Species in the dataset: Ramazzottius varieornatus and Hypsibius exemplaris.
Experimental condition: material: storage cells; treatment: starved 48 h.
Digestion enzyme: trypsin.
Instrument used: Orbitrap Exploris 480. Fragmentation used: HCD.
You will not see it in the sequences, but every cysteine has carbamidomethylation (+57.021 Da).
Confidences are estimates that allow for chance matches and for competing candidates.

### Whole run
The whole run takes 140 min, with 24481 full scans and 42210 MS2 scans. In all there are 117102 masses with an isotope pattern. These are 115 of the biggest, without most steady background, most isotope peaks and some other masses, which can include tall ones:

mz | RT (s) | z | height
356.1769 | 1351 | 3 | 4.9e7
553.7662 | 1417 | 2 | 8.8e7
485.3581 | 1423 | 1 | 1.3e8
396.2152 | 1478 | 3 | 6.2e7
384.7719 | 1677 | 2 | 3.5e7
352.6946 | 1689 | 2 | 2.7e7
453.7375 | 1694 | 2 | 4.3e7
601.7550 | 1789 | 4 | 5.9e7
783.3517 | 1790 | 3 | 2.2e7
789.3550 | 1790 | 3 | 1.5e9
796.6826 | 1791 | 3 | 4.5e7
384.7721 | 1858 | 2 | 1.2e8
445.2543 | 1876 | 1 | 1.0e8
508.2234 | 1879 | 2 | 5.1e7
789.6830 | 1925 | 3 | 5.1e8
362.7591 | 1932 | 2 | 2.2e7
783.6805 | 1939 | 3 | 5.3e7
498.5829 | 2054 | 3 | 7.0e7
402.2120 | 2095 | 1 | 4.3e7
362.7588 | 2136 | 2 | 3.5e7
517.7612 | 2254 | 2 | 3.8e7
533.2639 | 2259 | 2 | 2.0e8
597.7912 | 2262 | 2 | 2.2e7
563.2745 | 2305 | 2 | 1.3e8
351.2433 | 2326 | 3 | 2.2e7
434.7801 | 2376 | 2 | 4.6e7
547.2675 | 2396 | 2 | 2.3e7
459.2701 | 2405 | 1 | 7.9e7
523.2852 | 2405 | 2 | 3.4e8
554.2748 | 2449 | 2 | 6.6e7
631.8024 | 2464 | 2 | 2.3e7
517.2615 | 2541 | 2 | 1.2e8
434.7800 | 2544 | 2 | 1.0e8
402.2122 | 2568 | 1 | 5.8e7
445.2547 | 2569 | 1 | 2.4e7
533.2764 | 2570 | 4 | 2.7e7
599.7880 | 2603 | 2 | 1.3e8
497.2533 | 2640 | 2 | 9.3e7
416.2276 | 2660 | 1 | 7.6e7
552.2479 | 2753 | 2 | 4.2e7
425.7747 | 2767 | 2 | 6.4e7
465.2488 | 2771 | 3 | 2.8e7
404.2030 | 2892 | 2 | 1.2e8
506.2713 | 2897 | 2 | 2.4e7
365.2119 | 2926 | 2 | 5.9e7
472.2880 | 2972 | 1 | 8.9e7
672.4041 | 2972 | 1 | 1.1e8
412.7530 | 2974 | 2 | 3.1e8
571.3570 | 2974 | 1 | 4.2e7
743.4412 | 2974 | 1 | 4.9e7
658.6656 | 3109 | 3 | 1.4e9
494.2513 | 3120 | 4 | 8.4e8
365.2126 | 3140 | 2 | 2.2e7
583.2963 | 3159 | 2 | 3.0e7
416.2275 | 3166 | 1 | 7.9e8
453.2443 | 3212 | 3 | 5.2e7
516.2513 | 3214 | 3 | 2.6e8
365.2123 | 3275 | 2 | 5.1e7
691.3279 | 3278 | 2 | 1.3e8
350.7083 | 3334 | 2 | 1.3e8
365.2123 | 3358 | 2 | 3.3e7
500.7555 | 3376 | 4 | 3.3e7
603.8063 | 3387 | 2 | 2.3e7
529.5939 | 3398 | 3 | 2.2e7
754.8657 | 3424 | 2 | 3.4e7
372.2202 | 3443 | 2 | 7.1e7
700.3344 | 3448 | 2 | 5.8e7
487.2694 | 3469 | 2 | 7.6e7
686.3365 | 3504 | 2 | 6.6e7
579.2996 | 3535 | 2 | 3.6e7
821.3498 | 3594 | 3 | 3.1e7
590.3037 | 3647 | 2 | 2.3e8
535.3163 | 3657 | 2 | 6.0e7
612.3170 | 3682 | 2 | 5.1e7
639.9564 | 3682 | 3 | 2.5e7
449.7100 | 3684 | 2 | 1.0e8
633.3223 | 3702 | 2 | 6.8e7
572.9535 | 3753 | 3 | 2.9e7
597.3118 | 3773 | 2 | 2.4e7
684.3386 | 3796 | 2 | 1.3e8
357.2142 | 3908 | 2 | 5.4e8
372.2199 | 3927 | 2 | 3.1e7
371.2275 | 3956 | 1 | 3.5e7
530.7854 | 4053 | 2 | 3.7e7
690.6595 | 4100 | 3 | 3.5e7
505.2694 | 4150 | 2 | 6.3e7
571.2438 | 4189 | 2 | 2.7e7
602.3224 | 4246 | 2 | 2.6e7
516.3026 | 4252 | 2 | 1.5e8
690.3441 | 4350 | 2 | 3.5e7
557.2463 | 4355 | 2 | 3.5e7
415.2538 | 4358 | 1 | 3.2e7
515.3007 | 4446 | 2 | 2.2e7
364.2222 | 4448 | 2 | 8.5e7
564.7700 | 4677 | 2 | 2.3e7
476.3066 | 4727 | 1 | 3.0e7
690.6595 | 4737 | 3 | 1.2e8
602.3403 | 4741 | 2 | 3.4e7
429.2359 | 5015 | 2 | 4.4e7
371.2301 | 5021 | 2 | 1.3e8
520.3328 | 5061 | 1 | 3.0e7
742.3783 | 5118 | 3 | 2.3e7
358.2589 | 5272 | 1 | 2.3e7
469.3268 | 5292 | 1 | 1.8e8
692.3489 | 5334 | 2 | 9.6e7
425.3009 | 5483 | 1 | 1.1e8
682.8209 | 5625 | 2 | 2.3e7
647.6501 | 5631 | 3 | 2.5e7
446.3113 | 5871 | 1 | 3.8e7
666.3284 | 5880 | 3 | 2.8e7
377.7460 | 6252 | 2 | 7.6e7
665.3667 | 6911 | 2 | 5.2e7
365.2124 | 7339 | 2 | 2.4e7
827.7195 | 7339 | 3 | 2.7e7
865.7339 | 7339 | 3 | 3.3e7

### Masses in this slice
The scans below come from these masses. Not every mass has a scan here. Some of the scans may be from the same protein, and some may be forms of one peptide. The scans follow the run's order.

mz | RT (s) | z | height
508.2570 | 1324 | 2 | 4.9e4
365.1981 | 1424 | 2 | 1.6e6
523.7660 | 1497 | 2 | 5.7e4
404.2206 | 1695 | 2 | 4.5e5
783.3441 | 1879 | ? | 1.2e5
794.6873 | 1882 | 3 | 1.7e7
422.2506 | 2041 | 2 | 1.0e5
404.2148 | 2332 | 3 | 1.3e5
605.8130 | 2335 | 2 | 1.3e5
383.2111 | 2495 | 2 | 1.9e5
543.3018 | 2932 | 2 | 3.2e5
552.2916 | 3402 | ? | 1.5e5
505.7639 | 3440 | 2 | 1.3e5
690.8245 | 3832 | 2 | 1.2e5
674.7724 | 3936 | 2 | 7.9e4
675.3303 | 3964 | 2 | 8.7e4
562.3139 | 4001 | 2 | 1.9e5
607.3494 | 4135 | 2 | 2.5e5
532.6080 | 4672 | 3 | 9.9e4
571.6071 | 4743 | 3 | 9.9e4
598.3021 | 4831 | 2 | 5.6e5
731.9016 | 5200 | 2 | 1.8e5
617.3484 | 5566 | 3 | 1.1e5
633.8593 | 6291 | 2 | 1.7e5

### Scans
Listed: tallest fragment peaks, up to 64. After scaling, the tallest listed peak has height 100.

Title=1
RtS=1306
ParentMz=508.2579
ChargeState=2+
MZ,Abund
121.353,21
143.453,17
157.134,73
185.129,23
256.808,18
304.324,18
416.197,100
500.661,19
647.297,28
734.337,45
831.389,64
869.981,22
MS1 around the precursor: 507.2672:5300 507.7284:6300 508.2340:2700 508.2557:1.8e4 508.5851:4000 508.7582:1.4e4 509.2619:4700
What it could be:
#1 AIPSGQEEGK	80%
#2 none of these	20%
Protein: Phosphotransferase (BV898_00332, A0A1W0XFG0), if the peptide is right
Identified fragments:
mz,ion
416.197,y8²⁺
157.134,a2
831.389,y8
734.337,y7
647.297,y6
185.129,b2

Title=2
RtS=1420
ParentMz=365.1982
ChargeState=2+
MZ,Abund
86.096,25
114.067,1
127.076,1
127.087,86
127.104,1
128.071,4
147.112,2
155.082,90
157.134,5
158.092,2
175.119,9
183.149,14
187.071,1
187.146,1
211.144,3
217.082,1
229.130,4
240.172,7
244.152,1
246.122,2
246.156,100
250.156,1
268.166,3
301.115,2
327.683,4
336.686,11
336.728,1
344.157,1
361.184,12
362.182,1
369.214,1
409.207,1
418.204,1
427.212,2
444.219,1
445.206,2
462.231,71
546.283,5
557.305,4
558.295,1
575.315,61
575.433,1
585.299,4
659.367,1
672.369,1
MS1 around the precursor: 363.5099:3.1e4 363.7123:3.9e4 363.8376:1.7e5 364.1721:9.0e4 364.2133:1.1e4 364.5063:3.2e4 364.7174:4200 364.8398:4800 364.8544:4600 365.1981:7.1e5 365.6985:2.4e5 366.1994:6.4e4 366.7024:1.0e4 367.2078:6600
What it could be:
#1 GPITDAR	99%
Protein: Uncharacterized protein (BV898_15456, A0A9X6NB20)
Identified fragments:
mz,ion
246.156,y2
155.082,b2
127.087,a2
462.231,y4
575.315,y5
86.096,imm. L/I
183.149,internal-PI-CO
361.184,y3
336.686,y6²⁺
175.119,y1
240.172,a3
229.130,y2-NH3
557.305,y5-H2O
327.683,y6-H2O²⁺
268.166,b3
211.144,internal-PI
445.206,y4-NH3
158.092,y1-NH3
672.369,y6
250.156,b3-H2O
444.219,y4-H2O
344.157,y3-NH3
217.082,internal-TD
369.214,b4
187.071,internal-DA

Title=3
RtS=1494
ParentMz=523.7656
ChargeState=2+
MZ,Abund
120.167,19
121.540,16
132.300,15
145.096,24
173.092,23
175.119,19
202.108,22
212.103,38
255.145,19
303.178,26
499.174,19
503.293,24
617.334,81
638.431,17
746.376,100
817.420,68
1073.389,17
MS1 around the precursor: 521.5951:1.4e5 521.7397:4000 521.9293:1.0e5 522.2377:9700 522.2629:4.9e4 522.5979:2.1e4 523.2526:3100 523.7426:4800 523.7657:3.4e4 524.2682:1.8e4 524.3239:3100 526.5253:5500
What it could be:
#1 GATAENSLQR	99%
Protein: Uncharacterized protein (BV898_13424, A0A1W0WAY2)
Identified fragments:
mz,ion
746.376,y6
617.334,y5
817.420,y7
212.103,b3-H2O
303.178,y2
503.293,y4
145.096,internal-AT-CO
173.092,internal-AT
175.119,y1

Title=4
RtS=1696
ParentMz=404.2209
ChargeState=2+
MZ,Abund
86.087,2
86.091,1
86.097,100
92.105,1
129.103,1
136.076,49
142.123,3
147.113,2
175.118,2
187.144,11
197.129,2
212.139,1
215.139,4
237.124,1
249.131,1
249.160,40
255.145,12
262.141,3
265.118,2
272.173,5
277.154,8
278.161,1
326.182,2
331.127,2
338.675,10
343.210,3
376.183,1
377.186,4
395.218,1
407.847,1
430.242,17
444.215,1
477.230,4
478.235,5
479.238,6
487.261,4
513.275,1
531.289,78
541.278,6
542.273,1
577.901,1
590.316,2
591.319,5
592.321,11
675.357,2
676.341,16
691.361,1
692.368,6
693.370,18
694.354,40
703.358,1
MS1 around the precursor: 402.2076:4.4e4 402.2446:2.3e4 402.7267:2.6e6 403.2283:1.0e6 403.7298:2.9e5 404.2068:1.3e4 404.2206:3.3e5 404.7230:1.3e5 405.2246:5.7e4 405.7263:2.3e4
What it could be:
#1 IYTSAPR	95%
Protein: von Willebrand factor A domain-containing protein (BV898_06777, A0A1W0WV98)
Identified fragments:
mz,ion
86.097,imm. L/I
531.289,y5
136.076,imm. Y
694.354,y6
249.160,a2
430.242,y4
676.341,y6-H2O
255.145,y2-NH3
338.675,y6-H2O²⁺
277.154,b2
272.173,y2
343.210,y3
175.118,y1
326.182,y3-NH3
265.118,internal-YT
513.275,y5-H2O
395.218,precursor-H2O²⁺
237.124,internal-YT-CO

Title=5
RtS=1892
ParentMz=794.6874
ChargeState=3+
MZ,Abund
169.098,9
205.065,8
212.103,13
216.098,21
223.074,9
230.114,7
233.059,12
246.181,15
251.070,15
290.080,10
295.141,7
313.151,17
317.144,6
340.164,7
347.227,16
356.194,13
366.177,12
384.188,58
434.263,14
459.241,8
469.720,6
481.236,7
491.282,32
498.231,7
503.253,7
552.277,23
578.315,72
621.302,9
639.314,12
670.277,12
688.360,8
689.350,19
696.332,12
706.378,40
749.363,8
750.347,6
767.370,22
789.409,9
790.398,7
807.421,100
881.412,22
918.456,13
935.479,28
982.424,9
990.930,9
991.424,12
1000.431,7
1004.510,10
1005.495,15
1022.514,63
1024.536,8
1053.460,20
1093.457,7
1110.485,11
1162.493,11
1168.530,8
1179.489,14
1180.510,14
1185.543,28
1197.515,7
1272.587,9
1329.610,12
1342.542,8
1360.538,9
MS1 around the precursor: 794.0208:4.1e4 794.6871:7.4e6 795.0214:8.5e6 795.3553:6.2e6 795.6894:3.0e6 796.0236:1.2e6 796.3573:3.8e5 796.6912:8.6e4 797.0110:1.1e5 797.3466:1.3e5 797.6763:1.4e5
What it could be: unassigned

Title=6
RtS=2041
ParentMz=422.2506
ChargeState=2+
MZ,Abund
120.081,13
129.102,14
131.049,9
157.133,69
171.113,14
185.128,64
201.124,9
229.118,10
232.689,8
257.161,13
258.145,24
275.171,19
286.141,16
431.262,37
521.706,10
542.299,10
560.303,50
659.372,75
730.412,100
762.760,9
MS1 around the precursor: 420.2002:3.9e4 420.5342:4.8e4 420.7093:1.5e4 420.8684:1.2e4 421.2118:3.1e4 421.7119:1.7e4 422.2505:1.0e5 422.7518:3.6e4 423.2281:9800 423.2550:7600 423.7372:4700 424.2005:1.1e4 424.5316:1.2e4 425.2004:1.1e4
What it could be:
#1 IAVEGVQK	95%
Protein: Signal recognition particle 54 kDa protein (BV898_13775, A0A1W0W9L9)
Identified fragments:
mz,ion
730.412,y7
659.372,y6
157.133,a2
185.128,b2
560.303,y5
431.262,y4
258.145,y2-NH3
275.171,y2
286.141,internal-VEG
129.102,y1-H2O
171.113,internal-AV
257.161,y2-H2O
229.118,internal-VE
542.299,y5-H2O
201.124,internal-VE-CO

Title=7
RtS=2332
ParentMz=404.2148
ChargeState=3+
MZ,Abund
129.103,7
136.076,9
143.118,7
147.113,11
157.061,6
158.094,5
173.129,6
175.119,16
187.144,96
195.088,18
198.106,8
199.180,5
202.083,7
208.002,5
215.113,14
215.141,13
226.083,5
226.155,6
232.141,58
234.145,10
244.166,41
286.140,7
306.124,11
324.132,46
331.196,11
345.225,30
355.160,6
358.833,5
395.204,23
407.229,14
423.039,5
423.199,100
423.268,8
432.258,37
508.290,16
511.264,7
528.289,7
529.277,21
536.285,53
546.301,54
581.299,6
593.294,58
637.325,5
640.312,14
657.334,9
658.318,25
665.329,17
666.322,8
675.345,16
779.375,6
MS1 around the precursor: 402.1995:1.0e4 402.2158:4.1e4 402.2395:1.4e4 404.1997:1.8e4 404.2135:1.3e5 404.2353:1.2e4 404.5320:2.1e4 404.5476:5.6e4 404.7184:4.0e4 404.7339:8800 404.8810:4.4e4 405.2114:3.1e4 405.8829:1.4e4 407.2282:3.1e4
What it could be:
#1 HGEVLENSIGR	90%
Protein: von Willebrand factor A domain-containing protein (BV898_06777, A0A1W0WV98)
Identified fragments:
mz,ion
423.199,b4
232.141,y2
546.301,y5
536.285,b5
324.132,b3
432.258,y4
345.225,y3
658.318,y6-NH3
395.204,a4
529.277,y5-NH3
195.088,b2
665.329,b6
508.290,a5
175.119,y1
675.345,y6
215.113,y2-NH3
306.124,b3-H2O
657.334,y6-H2O
528.289,y5-H2O
286.140,internal-GEV
202.083,internal-NS
779.375,b7
158.094,y1-NH3

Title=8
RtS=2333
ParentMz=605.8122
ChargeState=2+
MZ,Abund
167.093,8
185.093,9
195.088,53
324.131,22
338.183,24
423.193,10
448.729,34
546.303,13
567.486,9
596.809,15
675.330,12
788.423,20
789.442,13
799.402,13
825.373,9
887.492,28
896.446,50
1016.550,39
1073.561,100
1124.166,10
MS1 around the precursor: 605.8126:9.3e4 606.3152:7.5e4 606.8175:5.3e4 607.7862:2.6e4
The same neutral mass as scan 7, at another charge and at about the same time. Shared peaks include scan 7's b2, b3, b4, y5 and y6.
What it could be:
#1 HGEVLENSIGR	99%
Protein: von Willebrand factor A domain-containing protein (BV898_06777, A0A1W0WV98)
Identified fragments:
mz,ion
1073.561,y10
195.088,b2
1016.550,y9
887.492,y8
324.131,b3
788.423,y7
596.809,precursor-H2O²⁺
546.303,y5
675.330,y6
423.193,b4
167.093,a2

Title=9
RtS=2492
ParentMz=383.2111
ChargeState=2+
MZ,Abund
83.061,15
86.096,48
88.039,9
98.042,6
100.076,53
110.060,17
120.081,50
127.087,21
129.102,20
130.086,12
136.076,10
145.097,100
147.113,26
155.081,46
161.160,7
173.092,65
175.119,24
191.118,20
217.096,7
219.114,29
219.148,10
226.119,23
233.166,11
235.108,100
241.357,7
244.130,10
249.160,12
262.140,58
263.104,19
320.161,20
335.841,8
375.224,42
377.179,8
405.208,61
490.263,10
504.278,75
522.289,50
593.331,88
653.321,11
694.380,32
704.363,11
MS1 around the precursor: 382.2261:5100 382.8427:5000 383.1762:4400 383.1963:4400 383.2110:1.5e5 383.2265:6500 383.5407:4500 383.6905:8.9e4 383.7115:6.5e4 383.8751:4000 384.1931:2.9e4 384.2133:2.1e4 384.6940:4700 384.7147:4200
What it could be:
#1 ATAFLDK	99%
Protein: von Willebrand factor A domain-containing protein (BV898_06777, A0A1W0WV98)
Identified fragments:
mz,ion
145.097,a2
593.331,y5
504.278,b5
173.092,b2
262.140,y2
522.289,y4
120.081,imm. F
86.096,imm. L/I
155.081,b2-H2O
375.224,y3
694.380,y6
219.114,internal-AF
147.113,y1
226.119,b3-H2O
191.118,internal-AF-CO
129.102,y1-H2O
320.161,internal-TAF
130.086,y1-NH3
244.130,b3
88.039,imm. D

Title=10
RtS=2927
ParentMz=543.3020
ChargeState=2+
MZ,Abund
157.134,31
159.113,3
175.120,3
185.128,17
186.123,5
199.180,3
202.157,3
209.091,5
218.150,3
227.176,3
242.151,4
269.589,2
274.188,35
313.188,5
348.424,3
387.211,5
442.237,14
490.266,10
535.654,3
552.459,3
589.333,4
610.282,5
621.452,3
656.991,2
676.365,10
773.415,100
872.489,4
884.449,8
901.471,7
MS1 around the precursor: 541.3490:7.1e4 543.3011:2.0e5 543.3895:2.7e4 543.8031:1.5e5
What it could be:
#1 ALQPSVTDVR	99%
Protein: von Willebrand factor A domain-containing protein (BV898_06777, A0A1W0WV98)
Identified fragments:
mz,ion
773.415,y7
274.188,y2
157.134,a2
185.128,b2
442.237,y8-H2O²⁺
676.365,y6
490.266,y4
884.449,y8-NH3
901.471,y8
313.188,b3
387.211,y7²⁺
589.333,y5
242.151,internal-LQ
175.120,y1

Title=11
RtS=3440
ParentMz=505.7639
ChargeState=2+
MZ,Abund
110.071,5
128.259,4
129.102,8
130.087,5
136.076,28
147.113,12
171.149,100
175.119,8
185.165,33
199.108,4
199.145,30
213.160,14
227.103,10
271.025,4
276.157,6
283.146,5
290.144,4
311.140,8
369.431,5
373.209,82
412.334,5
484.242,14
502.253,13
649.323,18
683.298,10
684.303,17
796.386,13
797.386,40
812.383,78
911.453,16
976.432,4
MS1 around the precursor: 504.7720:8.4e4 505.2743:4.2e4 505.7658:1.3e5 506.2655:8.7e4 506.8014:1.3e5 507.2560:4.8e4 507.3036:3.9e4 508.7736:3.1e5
What it could be:
#1 VVYFEPEK	99%
Protein: Pantothenate kinase 1 (BV898_13176, A0A1W0WBJ4)
Identified fragments:
mz,ion
171.149,a2
373.209,y3
812.383,y6
199.145,b2
136.076,imm. Y
649.323,y5
911.453,y7
484.242,y4-H2O
502.253,y4
147.113,y1
227.103,internal-EP
129.102,y1-H2O
311.140,internal-YF
276.157,y2
283.146,internal-YF-CO
130.087,y1-NH3
199.108,internal-EP-CO

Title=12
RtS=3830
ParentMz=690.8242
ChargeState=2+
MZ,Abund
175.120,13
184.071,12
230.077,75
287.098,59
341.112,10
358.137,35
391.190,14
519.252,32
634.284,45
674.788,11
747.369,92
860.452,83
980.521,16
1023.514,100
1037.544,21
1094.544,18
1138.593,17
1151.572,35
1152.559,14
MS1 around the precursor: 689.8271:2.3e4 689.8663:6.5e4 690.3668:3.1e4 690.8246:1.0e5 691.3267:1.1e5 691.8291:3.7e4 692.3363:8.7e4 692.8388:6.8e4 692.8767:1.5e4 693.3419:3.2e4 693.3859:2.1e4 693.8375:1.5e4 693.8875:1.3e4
What it could be:
#1 NDGAYLLDQSER	99%
Protein: a variant or close relative of von Willebrand factor A domain-containing protein (BV898_06777, A0A1W0WV98)
Identified fragments:
mz,ion
1023.514,y8
747.369,b7
860.452,y7
230.077,b2
287.098,b3
634.284,b6
358.137,b4
1151.572,y10
519.252,y4
1094.544,y9
391.190,y3
175.120,y1
341.112,b4-NH3

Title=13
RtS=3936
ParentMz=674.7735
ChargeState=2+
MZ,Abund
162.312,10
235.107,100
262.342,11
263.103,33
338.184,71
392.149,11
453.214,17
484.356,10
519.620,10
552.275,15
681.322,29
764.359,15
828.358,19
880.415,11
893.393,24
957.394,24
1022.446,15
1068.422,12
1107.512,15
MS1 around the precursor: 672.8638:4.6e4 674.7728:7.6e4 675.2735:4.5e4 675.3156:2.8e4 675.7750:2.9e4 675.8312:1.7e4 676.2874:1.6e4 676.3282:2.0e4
What it could be:
#1 DFEEM[Oxidation]EVDYR	99%
Protein: Pantothenate kinase 1 (BV898_13176, A0A1W0WBJ4)
Identified fragments:
mz,ion
235.107,a2
338.184,y2
263.103,b2
681.322,y5
957.394,y7
828.358,y6
453.214,y3
552.275,y4
764.359,y6-CH4SO
1022.446,y8-CH4SO
1068.422,y8-H2O
392.149,b3

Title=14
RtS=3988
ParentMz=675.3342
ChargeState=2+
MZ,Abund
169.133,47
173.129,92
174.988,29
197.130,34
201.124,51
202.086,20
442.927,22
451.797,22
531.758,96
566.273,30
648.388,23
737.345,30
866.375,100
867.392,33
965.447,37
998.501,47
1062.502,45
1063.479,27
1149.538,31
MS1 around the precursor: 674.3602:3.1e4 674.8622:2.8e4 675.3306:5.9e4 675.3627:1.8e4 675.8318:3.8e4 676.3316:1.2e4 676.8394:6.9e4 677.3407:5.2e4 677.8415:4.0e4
What it could be:
#1 SLSPVEFM[Oxidation]NGPR	80%
#2 none of these	20%
Protein: Selenium-binding protein 1 (BV898_18619, A0A9X6NJL1), if the peptide is right
Identified fragments:
mz,ion
866.375,y7
531.758,y9²⁺
173.129,a2
201.124,b2
169.133,internal-PV-CO
998.501,y9-CH4SO
1062.502,y9
965.447,y8
197.130,internal-PV
1149.538,y10
566.273,y10-H2O²⁺
737.345,y6

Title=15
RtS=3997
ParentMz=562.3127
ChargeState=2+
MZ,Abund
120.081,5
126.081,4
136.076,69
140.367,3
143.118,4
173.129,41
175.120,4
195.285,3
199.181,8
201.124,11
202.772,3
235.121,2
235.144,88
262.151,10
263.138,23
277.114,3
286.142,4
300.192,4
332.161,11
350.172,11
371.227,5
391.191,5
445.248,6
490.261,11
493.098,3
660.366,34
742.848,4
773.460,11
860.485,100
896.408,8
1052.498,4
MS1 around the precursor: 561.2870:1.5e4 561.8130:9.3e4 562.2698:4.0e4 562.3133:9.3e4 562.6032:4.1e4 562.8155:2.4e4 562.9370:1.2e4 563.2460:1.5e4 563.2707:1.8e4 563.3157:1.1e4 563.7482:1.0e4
What it could be:
#1 YVSLVAVESR picked at isotope +1	99%
Protein: von Willebrand factor A domain-containing protein (BV898_06777, A0A1W0WV98)
Identified fragments:
mz,ion
860.485,y8
235.144,a2
136.076,imm. Y
173.129,internal-SL-CO
660.366,y6
263.138,b2
773.460,y7
332.161,b3-H2O
350.172,b3
201.124,internal-SL
490.261,y4
262.151,y2
445.248,b4-H2O
371.227,internal-SLVA
391.191,y3
300.192,internal-VSL
175.120,y1

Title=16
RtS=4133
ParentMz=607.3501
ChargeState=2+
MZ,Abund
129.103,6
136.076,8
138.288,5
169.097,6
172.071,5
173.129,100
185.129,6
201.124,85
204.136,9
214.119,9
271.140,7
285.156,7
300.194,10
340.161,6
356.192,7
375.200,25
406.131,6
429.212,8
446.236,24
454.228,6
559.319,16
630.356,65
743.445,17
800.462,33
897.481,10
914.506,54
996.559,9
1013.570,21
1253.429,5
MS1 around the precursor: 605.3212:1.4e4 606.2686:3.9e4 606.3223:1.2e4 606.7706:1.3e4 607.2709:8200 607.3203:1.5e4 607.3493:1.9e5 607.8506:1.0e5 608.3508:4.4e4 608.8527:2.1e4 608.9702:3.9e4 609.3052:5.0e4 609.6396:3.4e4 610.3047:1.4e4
What it could be:
#1 SLVNGIALAGNGK	85%
#2 SLVNGIAIAGNGK	15%
Protein: von Willebrand factor A domain-containing protein (BV898_06777, A0A1W0WV98)
Identified fragments for the first candidate:
mz,ion
173.129,a2
201.124,b2
630.356,y7
914.506,y10
800.462,y9
375.200,y4
446.236,y5
1013.570,y11
743.445,y8
559.319,y6
897.481,y10-NH3
300.194,b3
214.119,internal-VN
204.136,y2
996.559,y11-NH3
429.212,y5-NH3
271.140,internal-VNG
285.156,internal-NGI
356.192,internal-NGIA
454.228,b5-NH3
185.129,internal-IA
129.103,y1-H2O
172.071,internal-NG

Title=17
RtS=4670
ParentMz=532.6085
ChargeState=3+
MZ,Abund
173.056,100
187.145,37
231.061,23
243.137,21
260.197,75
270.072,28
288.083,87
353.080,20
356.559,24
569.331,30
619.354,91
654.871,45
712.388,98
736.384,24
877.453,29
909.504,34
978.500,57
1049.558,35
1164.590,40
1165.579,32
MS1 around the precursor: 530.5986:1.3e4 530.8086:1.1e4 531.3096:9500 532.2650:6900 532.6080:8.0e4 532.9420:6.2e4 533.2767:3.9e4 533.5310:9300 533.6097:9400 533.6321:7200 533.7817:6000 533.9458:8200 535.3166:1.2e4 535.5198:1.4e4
What it could be:
#1 GDDATARPFYIELK	90%
Protein: von Willebrand factor A domain-containing protein (BV898_06777, A0A1W0WV98)
Identified fragments:
mz,ion
173.056,b2
712.388,y12²⁺
619.354,y10²⁺
288.083,b3
260.197,y2
654.871,y11²⁺
909.504,y7
270.072,b3-H2O
231.061,internal-DD
243.137,internal-IE

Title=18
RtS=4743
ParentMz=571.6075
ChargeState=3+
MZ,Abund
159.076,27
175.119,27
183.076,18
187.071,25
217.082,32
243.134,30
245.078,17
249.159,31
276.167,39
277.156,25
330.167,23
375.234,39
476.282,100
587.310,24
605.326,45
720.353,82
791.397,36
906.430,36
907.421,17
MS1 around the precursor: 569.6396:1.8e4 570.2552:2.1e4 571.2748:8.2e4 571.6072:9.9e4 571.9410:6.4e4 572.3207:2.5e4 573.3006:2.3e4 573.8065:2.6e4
What it could be:
#1 YLSEIEADADETVTR picked at isotope +1	99%
Protein: Phosphotransferase (BV898_00332, A0A1W0XFG0)
Identified fragments:
mz,ion
476.282,y4
720.353,y6
605.326,y5
375.234,y3
276.167,y2
791.397,y7
906.430,y8
217.082,internal-SE
249.159,a2
243.134,internal-EI
175.119,y1
159.076,internal-AD-CO
187.071,internal-AD
277.156,b2
587.310,y5-H2O
330.167,internal-LSE
245.078,internal-DE

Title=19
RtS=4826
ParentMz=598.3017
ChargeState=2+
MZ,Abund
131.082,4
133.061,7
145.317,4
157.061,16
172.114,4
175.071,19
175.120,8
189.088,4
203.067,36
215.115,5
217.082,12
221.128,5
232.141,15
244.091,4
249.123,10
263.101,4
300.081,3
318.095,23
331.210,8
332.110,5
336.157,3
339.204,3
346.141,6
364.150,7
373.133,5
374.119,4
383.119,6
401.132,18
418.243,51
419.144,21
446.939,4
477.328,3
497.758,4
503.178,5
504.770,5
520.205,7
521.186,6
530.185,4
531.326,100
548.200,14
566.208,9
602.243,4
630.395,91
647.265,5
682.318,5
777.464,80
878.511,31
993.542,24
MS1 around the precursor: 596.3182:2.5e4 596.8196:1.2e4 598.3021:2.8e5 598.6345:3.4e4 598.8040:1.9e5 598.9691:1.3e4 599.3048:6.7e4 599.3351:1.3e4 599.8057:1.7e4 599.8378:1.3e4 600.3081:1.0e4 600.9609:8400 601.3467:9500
What it could be:
#1 SDDTFVLSVGR	99%
Protein: von Willebrand factor A domain-containing protein (BV898_06777, A0A1W0WV98)
Identified fragments:
mz,ion
531.326,y5
630.395,y6
777.464,y7
418.243,y4
203.067,b2
878.511,y8
993.542,y9
318.095,b3
419.144,b4
175.071,a2
401.132,b4-H2O
232.141,y2
548.200,b5-H2O
217.082,internal-DT
249.123,internal-TF
566.208,b5
331.210,y3
175.120,y1
364.150,internal-DTF
346.141,internal-DTF-H2O
332.110,internal-DDT
215.115,y2-NH3
221.128,internal-TF-CO
647.265,b6-H2O
189.088,internal-DT-CO
300.081,b3-H2O

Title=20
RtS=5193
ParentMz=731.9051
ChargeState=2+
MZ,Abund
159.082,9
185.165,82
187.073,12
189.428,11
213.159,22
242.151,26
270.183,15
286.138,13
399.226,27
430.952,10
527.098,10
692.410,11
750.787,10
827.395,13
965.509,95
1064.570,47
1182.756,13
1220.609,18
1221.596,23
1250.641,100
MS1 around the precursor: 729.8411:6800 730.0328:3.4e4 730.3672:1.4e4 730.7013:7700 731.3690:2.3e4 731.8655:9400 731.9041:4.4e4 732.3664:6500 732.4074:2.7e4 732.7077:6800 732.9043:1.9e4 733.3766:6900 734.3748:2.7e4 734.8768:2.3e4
What it could be:
#1 VIGEVGSEYLQLR	80%
#2 none of these	20%
Protein: Pantothenate kinase 1 (BV898_13176, A0A1W0WBJ4), if the peptide is right
Identified fragments:
mz,ion
1250.641,y11
965.509,y8
185.165,a2
1064.570,y9
399.226,b4
242.151,internal-LQ
213.159,b2
270.183,b3
286.138,internal-GEV
187.073,internal-GE
692.410,y5

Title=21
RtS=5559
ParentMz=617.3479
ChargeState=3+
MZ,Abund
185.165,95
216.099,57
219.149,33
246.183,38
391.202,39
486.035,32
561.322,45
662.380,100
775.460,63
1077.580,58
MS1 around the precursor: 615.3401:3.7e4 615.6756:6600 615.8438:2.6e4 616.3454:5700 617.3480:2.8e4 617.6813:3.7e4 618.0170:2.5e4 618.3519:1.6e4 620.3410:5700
What it could be:
#1 LVSQVFVGGSTLTDTVVK	90%
Protein: Selenium-binding protein 1 (BV898_18619, A0A9X6NJL1)
Identified fragments:
mz,ion
662.380,y6
185.165,a2
775.460,y7
1077.580,y11
216.099,internal-SQ
561.322,y5
246.183,y2

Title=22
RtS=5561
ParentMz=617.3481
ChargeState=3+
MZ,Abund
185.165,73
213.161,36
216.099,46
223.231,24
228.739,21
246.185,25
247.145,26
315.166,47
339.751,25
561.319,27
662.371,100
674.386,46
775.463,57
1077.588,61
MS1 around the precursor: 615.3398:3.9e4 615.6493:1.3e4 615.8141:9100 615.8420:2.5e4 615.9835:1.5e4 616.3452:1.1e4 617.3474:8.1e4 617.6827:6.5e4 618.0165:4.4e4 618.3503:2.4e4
The same precursor as scan 21 and at about the same time. Shared peaks include scan 21's y2, y5, y6, y7 and y11.
What it could be:
#1 LVSQVFVGGSTLTDTVVK	90%
Protein: Selenium-binding protein 1 (BV898_18619, A0A9X6NJL1)
Identified fragments:
mz,ion
662.371,y6
185.165,a2
1077.588,y11
775.463,y7
315.166,internal-VSQ
216.099,internal-SQ
674.386,b6
213.161,b2
561.319,y5
247.145,internal-VF
246.185,y2

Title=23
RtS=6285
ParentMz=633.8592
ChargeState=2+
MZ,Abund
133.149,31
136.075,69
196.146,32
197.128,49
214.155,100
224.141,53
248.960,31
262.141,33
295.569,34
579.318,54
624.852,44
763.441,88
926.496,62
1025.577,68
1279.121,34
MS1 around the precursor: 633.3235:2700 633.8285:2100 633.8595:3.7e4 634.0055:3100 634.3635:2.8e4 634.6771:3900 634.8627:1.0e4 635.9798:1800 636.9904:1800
What it could be:
#1 QIVYAIFGLDK	95%
Protein: von Willebrand factor A domain-containing protein (BV898_06777, A0A1W0WV98)
Identified fragments:
mz,ion
214.155,a2
763.441,y7
136.075,imm. Y
1025.577,y9
926.496,y8
579.318,y5
224.141,b2-H2O
624.852,precursor-H2O²⁺
262.141,y2

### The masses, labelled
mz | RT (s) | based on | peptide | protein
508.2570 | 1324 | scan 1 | AIPSGQEEGK (uncertain) | Phosphotransferase (A0A1W0XFG0), if the peptide is right
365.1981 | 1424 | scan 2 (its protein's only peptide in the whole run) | GPITDAR | Uncharacterized protein (A0A9X6NB20) (rests on one peptide)
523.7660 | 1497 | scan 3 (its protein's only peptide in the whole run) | GATAENSLQR | Uncharacterized protein (A0A1W0WAY2) (rests on one peptide)
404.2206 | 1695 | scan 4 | IYTSAPR | von Willebrand factor A domain-containing protein (A0A1W0WV98)
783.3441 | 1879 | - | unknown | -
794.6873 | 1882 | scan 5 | unknown | -
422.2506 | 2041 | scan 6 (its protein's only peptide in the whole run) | IAVEGVQK | Signal recognition particle 54 kDa protein (A0A1W0W9L9) (rests on one peptide)
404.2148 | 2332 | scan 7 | HGEVLENSIGR | von Willebrand factor A domain-containing protein (A0A1W0WV98)
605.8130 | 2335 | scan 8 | HGEVLENSIGR | von Willebrand factor A domain-containing protein (A0A1W0WV98)
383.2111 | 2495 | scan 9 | ATAFLDK | von Willebrand factor A domain-containing protein (A0A1W0WV98)
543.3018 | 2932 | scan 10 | ALQPSVTDVR | von Willebrand factor A domain-containing protein (A0A1W0WV98)
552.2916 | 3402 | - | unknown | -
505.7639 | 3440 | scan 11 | VVYFEPEK | Pantothenate kinase 1 (A0A1W0WBJ4)
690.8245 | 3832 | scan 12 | NDGAYLLDQSER | a variant or close relative of von Willebrand factor A domain-containing protein (A0A1W0WV98)
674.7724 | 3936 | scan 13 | DFEEM[Oxidation]EVDYR | Pantothenate kinase 1 (A0A1W0WBJ4)
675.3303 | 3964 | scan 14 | SLSPVEFM[Oxidation]NGPR (uncertain) | Selenium-binding protein 1 (A0A9X6NJL1), if the peptide is right
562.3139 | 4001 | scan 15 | YVSLVAVESR picked at isotope +1 | von Willebrand factor A domain-containing protein (A0A1W0WV98)
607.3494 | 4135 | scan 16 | SLVNGIALAGNGK | von Willebrand factor A domain-containing protein (A0A1W0WV98)
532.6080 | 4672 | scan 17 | GDDATARPFYIELK | von Willebrand factor A domain-containing protein (A0A1W0WV98)
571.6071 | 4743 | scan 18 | YLSEIEADADETVTR picked at isotope +1 | Phosphotransferase (A0A1W0XFG0)
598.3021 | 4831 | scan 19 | SDDTFVLSVGR | von Willebrand factor A domain-containing protein (A0A1W0WV98)
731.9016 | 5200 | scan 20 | VIGEVGSEYLQLR (uncertain) | Pantothenate kinase 1 (A0A1W0WBJ4), if the peptide is right
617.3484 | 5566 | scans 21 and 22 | LVSQVFVGGSTLTDTVVK | Selenium-binding protein 1 (A0A9X6NJL1)
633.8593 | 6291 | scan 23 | QIVYAIFGLDK | von Willebrand factor A domain-containing protein (A0A1W0WV98)

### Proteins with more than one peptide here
- Scans 4, 7, 8, 9, 10, 12, 15, 16, 17, 19 and 23: 10 peptides of von Willebrand factor A domain-containing protein (BV898_06777, A0A1W0WV98) or of its close relatives.
- Scans 11 and 13: 2 peptides of Pantothenate kinase 1 (BV898_13176, A0A1W0WBJ4). These scans cover residues 22-29 and 123-132 of its 371 residues. Scan 20 may belong here too.